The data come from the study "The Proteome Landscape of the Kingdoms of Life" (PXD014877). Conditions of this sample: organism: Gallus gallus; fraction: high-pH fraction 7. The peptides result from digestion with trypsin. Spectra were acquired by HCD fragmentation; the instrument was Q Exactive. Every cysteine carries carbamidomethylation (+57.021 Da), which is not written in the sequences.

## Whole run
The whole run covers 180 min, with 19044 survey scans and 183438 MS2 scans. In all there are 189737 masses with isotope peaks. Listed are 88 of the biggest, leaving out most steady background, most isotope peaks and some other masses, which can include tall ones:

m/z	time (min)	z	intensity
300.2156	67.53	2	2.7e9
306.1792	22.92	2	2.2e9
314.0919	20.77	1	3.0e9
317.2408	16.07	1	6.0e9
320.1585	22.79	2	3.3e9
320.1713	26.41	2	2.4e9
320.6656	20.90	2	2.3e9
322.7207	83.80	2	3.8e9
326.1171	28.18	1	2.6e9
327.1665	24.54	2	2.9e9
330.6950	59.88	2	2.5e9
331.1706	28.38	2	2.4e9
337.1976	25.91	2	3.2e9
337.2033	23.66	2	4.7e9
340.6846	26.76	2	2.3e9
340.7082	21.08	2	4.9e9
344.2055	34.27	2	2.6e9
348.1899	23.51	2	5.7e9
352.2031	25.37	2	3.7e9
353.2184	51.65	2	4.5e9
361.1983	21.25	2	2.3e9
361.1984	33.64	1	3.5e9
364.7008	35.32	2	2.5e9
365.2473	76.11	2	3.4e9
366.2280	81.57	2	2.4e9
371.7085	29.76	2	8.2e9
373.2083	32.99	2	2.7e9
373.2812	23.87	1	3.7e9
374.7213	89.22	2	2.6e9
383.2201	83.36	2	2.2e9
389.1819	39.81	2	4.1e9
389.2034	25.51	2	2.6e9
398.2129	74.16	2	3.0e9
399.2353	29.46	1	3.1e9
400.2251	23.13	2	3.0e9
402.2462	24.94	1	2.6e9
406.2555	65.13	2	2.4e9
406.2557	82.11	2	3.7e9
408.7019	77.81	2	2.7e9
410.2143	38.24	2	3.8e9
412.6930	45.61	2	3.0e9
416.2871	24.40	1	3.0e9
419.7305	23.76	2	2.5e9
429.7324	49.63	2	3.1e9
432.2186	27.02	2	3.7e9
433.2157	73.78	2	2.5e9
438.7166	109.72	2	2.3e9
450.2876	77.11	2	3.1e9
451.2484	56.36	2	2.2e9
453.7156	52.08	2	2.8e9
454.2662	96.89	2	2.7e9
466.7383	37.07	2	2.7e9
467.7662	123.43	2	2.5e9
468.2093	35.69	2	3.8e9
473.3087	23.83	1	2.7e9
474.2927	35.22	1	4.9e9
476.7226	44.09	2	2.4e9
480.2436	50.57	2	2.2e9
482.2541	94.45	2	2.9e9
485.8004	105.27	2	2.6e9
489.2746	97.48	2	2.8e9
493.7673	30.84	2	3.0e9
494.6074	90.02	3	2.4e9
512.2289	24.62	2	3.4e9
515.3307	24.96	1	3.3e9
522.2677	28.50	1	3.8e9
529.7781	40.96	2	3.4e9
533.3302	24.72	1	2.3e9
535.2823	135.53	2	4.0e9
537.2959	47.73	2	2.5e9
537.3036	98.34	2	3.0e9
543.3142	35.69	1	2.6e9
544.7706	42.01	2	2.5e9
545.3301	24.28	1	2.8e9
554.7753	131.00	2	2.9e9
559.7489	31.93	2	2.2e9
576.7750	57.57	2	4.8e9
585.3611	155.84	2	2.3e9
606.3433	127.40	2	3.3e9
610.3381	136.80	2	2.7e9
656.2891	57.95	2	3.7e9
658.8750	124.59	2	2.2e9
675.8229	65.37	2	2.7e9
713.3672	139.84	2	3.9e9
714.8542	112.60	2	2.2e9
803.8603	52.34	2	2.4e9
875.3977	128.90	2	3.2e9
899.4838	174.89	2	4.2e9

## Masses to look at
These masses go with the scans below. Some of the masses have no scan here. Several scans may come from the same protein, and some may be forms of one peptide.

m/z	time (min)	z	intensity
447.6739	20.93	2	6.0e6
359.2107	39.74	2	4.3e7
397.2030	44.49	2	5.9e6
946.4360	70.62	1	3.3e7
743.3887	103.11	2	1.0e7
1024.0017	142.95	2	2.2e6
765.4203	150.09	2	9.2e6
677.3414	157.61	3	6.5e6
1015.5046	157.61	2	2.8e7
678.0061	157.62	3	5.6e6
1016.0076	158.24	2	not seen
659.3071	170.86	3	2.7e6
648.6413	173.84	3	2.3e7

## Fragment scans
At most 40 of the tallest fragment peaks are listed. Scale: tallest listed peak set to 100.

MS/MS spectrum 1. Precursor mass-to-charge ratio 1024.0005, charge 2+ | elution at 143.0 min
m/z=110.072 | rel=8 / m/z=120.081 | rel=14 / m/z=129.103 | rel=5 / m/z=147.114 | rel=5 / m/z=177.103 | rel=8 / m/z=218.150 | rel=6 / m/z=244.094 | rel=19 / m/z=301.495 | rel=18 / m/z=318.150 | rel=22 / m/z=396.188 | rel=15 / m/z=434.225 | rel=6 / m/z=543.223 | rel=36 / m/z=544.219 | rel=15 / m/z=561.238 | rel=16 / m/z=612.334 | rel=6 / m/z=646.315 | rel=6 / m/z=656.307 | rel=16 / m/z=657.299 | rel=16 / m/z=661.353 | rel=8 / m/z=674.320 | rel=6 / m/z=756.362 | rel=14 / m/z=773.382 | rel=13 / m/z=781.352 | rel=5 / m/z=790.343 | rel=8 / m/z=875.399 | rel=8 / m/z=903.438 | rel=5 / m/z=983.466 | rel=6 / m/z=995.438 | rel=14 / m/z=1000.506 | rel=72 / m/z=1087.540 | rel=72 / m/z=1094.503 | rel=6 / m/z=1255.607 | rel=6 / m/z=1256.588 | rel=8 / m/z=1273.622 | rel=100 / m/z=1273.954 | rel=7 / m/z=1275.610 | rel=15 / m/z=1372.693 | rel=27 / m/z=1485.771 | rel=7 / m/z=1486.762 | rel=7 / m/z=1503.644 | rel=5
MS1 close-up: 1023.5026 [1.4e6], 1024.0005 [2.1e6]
Putative peptide: ENLGM[Oxidation]LVWSPNQNLSEAK as its M+1 isotope
Conf.: 0.99
Other candidates: -
Fragment matches:
* 1273.622 = y11
* 1000.506 = y9
* 1087.540 = y10
* 543.223 = b5-H2O
* 1372.693 = y12
* 318.150 = internal LGM[Oxidation]
* 244.094 = b2
* 657.299 = b6-NH3
* 561.238 = b5
* 656.307 = b6-H2O
* 396.188 = b4-H2O
* 756.362 = b7-NH3
* 773.382 = b7
* 1256.588 = y11-NH3
* 661.353 = y6
* 1486.762 = y13 13C
* 1485.771 = y13
* 218.150 = y2
* 1255.607 = y11-H2O
* 674.320 = b6
* 434.225 = y4
* 129.103 = y1-H2O
* 147.114 = y1

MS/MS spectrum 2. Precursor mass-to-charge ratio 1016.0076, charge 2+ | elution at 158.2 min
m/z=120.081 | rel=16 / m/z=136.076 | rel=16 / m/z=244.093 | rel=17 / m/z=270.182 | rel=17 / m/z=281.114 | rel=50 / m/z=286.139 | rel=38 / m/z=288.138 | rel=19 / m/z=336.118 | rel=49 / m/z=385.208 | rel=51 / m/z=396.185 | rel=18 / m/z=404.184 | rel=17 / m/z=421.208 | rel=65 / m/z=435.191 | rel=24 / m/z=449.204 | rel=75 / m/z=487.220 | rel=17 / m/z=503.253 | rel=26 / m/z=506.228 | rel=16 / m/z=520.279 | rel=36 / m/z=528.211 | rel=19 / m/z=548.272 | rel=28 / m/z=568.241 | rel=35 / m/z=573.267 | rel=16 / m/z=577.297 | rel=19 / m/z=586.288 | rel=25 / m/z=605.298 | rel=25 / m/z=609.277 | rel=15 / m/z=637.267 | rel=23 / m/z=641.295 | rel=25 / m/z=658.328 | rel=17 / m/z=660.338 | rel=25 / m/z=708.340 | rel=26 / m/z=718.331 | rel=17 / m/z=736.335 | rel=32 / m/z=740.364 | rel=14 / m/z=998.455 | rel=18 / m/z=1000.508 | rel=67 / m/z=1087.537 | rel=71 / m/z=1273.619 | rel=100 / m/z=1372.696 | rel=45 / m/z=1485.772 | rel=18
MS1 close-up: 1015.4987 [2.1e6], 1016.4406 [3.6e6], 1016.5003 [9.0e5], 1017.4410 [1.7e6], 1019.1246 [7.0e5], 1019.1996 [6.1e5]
Putative peptide: ENLGMLVWSPNQNLSEAK as its M+1 isotope
Conf.: 0.85
Other candidates: -
Fragment matches:
* 1273.619 = y11
* 1087.537 = y10
* 1000.508 = y9
* 1372.696 = y12
* 641.295 = b6-NH3
* 528.211 = b5-NH3
* 1485.772 = y13
* 396.185 = b4-H2O
* 244.093 = b2
* 658.328 = b6
* 740.364 = b7-NH3

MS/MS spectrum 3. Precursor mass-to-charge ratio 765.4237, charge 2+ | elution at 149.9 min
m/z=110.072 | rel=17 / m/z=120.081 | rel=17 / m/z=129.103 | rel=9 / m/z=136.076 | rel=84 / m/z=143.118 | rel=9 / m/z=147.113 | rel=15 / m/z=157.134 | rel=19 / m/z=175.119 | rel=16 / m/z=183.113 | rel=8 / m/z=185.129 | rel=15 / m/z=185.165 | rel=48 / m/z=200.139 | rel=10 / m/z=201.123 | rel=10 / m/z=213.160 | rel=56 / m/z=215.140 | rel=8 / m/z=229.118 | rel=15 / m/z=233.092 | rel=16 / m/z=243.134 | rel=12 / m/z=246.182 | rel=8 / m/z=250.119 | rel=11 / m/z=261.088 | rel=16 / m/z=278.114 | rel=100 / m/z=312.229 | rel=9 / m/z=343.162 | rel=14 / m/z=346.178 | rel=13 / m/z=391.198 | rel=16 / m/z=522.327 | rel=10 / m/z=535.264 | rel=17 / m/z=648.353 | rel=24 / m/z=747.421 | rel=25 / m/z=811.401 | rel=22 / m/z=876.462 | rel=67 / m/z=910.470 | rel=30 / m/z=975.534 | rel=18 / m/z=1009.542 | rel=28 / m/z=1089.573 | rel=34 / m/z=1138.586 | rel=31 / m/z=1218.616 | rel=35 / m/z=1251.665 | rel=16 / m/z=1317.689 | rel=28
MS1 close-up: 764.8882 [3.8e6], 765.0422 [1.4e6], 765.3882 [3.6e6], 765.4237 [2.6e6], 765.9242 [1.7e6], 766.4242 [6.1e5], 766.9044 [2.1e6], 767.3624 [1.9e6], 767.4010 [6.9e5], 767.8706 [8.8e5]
Putative peptide: LVVENVEVLTQMR
Conf.: 0.99
Other candidates: -
Fragment matches:
* 876.462 = y7
* 213.160 = b2
* 185.165 = a2
* 1218.616 = y10
* 1089.573 = y9
* 1317.689 = y11
* 747.421 = y6
* 648.353 = y5
* 975.534 = y8
* 535.264 = y4
* 175.119 = y1
* 343.162 = internal VEN
* 312.229 = b3

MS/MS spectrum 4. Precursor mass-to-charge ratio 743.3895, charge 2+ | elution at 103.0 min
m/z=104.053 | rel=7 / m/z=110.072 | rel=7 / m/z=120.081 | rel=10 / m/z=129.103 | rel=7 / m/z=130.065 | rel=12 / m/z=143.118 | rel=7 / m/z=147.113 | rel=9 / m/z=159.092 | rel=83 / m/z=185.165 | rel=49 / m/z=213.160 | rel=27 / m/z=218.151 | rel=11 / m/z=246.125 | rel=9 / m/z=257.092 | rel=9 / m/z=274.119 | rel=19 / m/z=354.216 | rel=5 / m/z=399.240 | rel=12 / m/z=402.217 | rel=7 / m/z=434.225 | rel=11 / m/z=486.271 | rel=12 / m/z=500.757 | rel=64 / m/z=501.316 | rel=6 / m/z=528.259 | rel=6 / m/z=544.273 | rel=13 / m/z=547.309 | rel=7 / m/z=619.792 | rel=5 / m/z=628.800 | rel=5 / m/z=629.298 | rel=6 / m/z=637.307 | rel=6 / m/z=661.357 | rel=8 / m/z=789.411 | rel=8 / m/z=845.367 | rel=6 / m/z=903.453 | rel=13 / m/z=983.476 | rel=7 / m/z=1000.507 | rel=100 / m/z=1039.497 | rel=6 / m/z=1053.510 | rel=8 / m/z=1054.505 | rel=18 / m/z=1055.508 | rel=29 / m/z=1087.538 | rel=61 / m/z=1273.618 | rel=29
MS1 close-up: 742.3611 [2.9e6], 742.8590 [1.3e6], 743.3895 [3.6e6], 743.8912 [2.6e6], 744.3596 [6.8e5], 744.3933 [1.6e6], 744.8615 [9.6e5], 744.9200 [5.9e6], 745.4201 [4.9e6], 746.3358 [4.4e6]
Putative peptide: LVWSPNQNLSEAK
Conf.: 0.99
Other candidates: -
Fragment matches:
* 1000.507 = y9
* 159.092 = imm(W)
* 500.757 = y9++
* 1087.538 = y10
* 185.165 = a2
* 1273.618 = y11
* 213.160 = b2
* 274.119 = internal WS
* 903.453 = y8
* 544.273 = y10++
* 486.271 = b4
* 399.240 = b3
* 434.225 = y4
* 218.151 = y2
* 246.125 = internal WS-CO
* 147.113 = y1
* 661.357 = y6
* 789.411 = y7
* 547.309 = y5
* 129.103 = y1-H2O
* 983.476 = y9-NH3
* 629.298 = y11-NH3++ 13C
* 637.307 = y11++
* 628.800 = y11-NH3++

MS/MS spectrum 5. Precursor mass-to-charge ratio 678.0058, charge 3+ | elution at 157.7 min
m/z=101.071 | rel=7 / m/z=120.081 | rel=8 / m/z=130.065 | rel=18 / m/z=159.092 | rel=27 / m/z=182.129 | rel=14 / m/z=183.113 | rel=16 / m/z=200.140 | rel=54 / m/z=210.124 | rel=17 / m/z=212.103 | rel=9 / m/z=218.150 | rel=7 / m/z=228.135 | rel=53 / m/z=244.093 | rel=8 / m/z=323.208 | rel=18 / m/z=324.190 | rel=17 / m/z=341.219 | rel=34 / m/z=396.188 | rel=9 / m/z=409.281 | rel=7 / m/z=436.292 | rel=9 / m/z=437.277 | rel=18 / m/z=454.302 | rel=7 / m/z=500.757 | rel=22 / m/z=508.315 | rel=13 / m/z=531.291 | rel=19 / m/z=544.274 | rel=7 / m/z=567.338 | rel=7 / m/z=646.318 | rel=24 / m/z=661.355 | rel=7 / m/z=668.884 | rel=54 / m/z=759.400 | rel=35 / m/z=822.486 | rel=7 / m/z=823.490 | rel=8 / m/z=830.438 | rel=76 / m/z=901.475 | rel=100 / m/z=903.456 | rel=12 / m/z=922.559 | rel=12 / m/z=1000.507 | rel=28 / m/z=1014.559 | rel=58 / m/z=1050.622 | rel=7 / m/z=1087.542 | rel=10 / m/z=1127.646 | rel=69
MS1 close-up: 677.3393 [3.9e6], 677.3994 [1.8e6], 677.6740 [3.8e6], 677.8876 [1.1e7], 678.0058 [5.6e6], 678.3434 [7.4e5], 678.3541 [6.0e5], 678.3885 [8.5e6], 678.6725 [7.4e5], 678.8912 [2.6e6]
Putative peptide: ENLGMLVWSPNQNLSEAK as its M+2 isotope
Conf.: 0.90
Other candidates: -
Fragment matches:
* 200.140 = y2-H2O
* 1000.507 = y9
* 159.092 = imm(W)
* 500.757 = y9++
* 903.456 = y8
* 1087.542 = y10
* 396.188 = b4-H2O
* 244.093 = b2
* 101.071 = imm(Q)
* 661.355 = y6
* 218.150 = y2
* 544.274 = y10++

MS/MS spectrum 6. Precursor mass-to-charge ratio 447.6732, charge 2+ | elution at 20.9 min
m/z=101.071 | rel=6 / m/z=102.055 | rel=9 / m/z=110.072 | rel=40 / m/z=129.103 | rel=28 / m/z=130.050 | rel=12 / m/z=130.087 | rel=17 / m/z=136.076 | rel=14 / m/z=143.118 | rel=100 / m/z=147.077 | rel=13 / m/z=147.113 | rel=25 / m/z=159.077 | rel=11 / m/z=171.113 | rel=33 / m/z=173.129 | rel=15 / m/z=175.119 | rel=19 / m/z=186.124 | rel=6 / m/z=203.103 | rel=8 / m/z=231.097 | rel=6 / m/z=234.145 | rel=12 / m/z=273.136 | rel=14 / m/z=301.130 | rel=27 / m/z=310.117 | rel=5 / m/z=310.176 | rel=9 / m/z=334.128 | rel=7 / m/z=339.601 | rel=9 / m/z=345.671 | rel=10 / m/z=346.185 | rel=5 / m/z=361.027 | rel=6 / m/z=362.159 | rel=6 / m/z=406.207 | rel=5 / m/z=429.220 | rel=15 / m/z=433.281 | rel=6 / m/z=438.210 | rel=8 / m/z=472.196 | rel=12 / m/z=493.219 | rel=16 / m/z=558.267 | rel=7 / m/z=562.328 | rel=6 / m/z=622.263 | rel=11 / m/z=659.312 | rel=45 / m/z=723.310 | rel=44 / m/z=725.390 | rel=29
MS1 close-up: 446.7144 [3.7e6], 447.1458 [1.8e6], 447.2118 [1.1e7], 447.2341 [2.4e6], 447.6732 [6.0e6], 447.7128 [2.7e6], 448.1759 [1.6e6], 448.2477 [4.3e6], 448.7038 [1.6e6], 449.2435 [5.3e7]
Putative peptide: HGYNM[Oxidation]EQ
Conf.: 0.55
Other candidates: -
Fragment matches:
* 110.072 = imm(H)
* 136.076 = imm(Y)
* 147.077 = y1
* 130.050 = y1-NH3
* 472.196 = b4
* 102.055 = imm(E)
* 101.071 = imm(Q)
* 310.117 = b5++

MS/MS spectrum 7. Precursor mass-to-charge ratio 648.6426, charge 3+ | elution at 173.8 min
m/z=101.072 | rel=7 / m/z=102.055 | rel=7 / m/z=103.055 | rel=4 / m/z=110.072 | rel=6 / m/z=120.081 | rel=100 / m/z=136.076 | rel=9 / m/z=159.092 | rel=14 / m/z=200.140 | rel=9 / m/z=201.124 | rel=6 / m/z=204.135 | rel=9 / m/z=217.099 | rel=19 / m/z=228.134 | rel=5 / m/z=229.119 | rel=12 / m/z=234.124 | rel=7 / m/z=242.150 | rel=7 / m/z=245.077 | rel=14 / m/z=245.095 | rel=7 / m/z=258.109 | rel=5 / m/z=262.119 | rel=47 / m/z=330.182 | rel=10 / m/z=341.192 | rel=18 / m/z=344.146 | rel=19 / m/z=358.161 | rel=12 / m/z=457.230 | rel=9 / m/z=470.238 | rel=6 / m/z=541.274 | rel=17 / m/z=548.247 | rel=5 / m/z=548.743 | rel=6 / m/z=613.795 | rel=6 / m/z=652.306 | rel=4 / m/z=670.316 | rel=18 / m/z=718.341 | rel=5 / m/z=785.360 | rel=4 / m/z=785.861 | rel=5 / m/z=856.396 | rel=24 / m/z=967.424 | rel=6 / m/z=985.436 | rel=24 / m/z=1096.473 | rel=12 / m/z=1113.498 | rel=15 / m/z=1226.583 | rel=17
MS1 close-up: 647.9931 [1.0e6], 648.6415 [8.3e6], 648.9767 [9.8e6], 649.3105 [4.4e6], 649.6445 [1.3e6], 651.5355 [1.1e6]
Putative peptide: FNIDEVLQEWEAEHGK
Conf.: 0.99
Other candidates: -
Fragment matches:
* 120.081 = imm(F)
* 262.119 = b2
* 856.396 = y7
* 985.436 = y8
* 344.146 = internal DEV
* 341.192 = y3
* 670.316 = y6
* 1226.583 = y10
* 541.274 = y5
* 1113.498 = y9
* 159.092 = imm(W)
* 245.077 = internal DE
* 1096.473 = y9-NH3
* 229.119 = internal ID
* 358.161 = internal IDE
* 457.230 = internal IDEV
* 200.140 = internal NI-CO
* 204.135 = y2
* 234.124 = a2
* 245.095 = b2-NH3
* 242.150 = internal LQ
* 102.055 = imm(E)
* 101.072 = imm(Q)
* 110.072 = imm(H)
* 613.795 = y10++
* 967.424 = y8-H2O
* 548.743 = y9-NH3++
* 470.238 = y4
* 201.124 = internal ID-CO
* 258.109 = internal QE
* 785.861 = y13++ 13C
* 228.134 = internal NI
* 718.341 = b6
* 548.247 = y9-H2O++
* 652.306 = y6-H2O
* 785.360 = y13++

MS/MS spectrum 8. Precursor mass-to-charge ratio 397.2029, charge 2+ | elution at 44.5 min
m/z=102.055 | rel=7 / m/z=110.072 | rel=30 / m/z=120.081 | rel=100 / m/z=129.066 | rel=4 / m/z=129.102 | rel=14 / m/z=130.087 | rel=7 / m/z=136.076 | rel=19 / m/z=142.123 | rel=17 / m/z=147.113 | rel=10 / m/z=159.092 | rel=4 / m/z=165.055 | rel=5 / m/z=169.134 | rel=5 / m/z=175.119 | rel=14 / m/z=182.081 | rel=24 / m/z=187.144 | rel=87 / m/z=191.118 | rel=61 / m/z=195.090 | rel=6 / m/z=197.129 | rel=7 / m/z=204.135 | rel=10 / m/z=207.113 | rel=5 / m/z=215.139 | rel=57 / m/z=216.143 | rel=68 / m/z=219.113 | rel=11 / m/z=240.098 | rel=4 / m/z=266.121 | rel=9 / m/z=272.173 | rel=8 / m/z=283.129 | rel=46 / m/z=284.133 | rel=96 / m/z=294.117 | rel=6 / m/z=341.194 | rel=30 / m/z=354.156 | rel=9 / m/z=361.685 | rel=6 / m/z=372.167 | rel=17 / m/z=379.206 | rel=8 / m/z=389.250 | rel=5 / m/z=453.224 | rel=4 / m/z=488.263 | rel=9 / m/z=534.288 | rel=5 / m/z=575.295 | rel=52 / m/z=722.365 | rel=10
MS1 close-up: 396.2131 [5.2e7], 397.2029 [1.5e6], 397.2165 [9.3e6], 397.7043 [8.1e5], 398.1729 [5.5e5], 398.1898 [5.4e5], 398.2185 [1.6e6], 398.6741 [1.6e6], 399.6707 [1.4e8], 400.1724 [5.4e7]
Putative peptide: AFSFHGK
Conf.: 0.99
Other candidates: -
Fragment matches:
* 120.081 = imm(F)
* 191.118 = a2
* 575.295 = y5
* 341.194 = y3
* 110.072 = imm(H)
* 372.167 = internal SFH
* 129.102 = y1-H2O
* 219.113 = b2
* 204.135 = y2
* 147.113 = y1
* 722.365 = y6
* 354.156 = internal SFH-H2O
* 488.263 = y4
* 130.087 = y1-NH3
* 361.685 = y6++

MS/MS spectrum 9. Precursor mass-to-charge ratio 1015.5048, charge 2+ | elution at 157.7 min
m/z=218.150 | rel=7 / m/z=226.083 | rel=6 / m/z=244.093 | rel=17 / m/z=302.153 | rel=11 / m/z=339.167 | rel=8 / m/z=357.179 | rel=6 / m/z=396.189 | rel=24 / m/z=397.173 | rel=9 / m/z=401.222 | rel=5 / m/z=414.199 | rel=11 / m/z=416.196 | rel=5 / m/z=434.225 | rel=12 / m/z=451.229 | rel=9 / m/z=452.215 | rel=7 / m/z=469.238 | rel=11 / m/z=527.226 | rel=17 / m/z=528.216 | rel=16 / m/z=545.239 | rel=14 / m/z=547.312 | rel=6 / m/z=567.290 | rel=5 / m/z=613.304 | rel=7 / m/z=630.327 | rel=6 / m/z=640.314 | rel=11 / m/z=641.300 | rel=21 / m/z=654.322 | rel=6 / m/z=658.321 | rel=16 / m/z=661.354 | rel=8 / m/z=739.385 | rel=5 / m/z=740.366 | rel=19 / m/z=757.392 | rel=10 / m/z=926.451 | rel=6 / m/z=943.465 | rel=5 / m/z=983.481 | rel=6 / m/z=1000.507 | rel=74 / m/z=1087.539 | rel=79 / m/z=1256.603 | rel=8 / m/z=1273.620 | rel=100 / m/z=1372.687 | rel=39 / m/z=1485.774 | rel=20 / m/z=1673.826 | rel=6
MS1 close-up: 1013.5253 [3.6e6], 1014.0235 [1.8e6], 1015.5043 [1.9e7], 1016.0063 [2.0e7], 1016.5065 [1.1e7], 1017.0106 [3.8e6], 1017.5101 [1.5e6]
Relative to scan 4, this peptide measures about 544.23 Da heavier. Shared peaks include scan 4's y2, y4, y5, y6, y9, y10 and y11. Shifted by that mass: that scan's b2 to 757.392 (b7 here), b3 to 943.465 (b8 here).
Putative peptide: ENLGMLVWSPNQNLSEAK
Conf.: 0.99
Other candidates: -
Fragment matches:
* 1273.620 = y11
* 1087.539 = y10
* 1000.507 = y9
* 1372.687 = y12
* 396.189 = b4-H2O
* 641.300 = b6-NH3
* 1485.774 = y13
* 740.366 = b7-NH3
* 244.093 = b2
* 527.226 = b5-H2O
* 658.321 = b6
* 528.216 = b5-NH3
* 545.239 = b5
* 434.225 = y4
* 414.199 = b4
* 640.314 = b6-H2O
* 302.153 = internal LGM
* 757.392 = b7
* 397.173 = b4-NH3
* 661.354 = y6
* 1256.603 = y11-NH3
* 339.167 = b3-H2O
* 218.150 = y2
* 630.327 = a6
* 983.481 = y9-NH3
* 226.083 = b2-H2O
* 357.179 = b3
* 547.312 = y5
* 1673.826 = y15
* 926.451 = b8-NH3
* 654.322 = internal PNQNLS
* 416.196 = internal NLGM
* 739.385 = b7-H2O
* 401.222 = internal GMLV
* 567.290 = internal PNQNL
* 943.465 = b8

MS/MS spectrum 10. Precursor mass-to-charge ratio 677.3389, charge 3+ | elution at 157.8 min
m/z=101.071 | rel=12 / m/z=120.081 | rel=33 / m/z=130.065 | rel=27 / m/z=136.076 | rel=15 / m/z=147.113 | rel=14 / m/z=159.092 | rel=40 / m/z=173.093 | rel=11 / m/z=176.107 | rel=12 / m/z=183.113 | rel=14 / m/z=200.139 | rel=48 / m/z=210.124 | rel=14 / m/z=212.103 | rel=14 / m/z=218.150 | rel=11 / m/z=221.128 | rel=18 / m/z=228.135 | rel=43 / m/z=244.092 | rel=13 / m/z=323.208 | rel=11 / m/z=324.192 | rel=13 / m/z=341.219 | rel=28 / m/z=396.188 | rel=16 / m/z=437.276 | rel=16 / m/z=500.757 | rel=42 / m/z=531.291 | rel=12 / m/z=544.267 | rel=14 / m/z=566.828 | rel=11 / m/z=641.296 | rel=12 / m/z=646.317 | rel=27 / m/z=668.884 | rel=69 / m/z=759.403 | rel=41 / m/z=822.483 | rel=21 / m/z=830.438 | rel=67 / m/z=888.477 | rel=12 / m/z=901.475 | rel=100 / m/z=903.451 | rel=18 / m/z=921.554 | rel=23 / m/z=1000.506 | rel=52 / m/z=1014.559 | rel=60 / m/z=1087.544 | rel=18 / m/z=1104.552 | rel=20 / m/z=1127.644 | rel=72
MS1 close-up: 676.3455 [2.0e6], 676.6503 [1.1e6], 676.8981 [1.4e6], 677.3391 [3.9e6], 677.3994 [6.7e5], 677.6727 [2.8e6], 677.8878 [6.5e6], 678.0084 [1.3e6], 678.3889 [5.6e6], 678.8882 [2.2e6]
The same neutral mass as scan 9, at another charge and at about the same time. Shared peaks include that scan's b2, y2, y9 and y10.
Putative peptide: ENLGMLVWSPNQNLSEAK
Conf.: 0.90
Other candidates: -
Fragment matches:
* 1000.506 = y9
* 200.139 = y2-H2O
* 500.757 = y9++
* 159.092 = imm(W)
* 1087.544 = y10
* 903.451 = y8
* 396.188 = b4-H2O
* 147.113 = y1
* 544.267 = y10++
* 244.092 = b2
* 641.296 = b6-NH3
* 101.071 = imm(Q)
* 218.150 = y2
Another precursor seems to contribute: QVLLAALDEINR (2+, m/z 677.89): b2 228.135, b3 341.219, y4 531.291, y5 646.317, y6 759.403, y7 830.438, y8 901.475, y9 1014.559, y10 1127.644

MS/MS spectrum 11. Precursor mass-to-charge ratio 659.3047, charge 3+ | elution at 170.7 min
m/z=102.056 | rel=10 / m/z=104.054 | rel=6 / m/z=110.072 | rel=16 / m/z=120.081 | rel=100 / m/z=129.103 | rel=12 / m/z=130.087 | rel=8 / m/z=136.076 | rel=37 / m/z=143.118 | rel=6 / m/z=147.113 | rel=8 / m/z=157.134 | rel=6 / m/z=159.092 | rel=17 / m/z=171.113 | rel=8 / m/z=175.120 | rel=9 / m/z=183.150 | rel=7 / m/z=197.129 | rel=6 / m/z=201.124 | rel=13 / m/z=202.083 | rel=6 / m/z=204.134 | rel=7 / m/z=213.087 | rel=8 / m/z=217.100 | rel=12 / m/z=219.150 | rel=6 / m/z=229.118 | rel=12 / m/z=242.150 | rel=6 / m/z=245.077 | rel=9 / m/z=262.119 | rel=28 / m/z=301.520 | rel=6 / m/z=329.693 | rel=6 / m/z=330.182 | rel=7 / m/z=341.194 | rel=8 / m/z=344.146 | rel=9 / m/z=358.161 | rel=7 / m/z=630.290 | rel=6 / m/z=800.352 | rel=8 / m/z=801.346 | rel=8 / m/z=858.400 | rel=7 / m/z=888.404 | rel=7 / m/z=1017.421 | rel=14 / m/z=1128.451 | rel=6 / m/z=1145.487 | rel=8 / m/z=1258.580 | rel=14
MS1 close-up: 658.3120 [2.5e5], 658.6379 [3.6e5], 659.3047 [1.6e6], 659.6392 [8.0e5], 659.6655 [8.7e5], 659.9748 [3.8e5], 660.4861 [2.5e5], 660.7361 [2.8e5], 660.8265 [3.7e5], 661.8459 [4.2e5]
Against scan 7, this peptide measures about 31.99 Da heavier. Recurring here: that scan's b2, y2 and y3. Shifted by that mass, divided by the ion's charge: scan 7's y8 to 1017.421, y9 to 1145.487, y10 to 1258.580, y13++ to 801.346.
Putative peptide: FNIDEVLQEW[Dioxidation]EAEHGK
Conf.: 0.85
Other candidates: -
Fragment matches:
* 120.081 = imm(F)
* 262.119 = b2
* 159.092 = imm(W)
* 110.072 = imm(H)
* 1017.421 = y8
* 1258.580 = y10
* 201.124 = internal ID-CO
* 229.118 = internal ID
* 129.103 = y1-H2O
* 102.056 = imm(E)
* 245.077 = internal DE
* 344.146 = internal DEV
* 130.087 = y1-NH3
* 147.113 = y1
* 341.194 = y3
* 1145.487 = y9
* 801.346 = y13++
* 204.134 = y2
* 358.161 = internal IDE
* 242.150 = internal LQ
* 1128.451 = y9-NH3

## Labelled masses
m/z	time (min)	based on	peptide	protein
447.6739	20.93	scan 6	HGYNM[Oxidation]EQ (uncertain)	RCOR1 (or a close relative), if the peptide is right
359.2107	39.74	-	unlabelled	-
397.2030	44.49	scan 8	AFSFHGK	RCOR1 (or a close relative)
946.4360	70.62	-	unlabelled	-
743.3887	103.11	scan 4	LVWSPNQNLSEAK	RCOR1
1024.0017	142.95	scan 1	ENLGM[Oxidation]LVWSPNQNLSEAK as its M+1 isotope	RCOR1
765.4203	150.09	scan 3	LVVENVEVLTQMR	NCKAP1
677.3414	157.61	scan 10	ENLGMLVWSPNQNLSEAK	RCOR1
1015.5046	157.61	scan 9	ENLGMLVWSPNQNLSEAK	RCOR1
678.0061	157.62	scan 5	ENLGMLVWSPNQNLSEAK as its M+2 isotope	RCOR1
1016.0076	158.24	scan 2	ENLGMLVWSPNQNLSEAK as its M+1 isotope	RCOR1
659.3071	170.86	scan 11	FNIDEVLQEW[Dioxidation]EAEHGK	RCOR1
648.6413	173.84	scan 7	FNIDEVLQEWEAEHGK	RCOR1

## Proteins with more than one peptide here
- Scans 1, 2, 4, 5, 7, 8, 9, 10 and 11: 4 peptides of REST corepressor 1 (RCOR1, A0A8V0YYD9). These scans cover residues 108-125, 183-189 and 408-423 of its 463 residues. 1 of the peptides could also come from a close relative. Scan 6 may belong here too.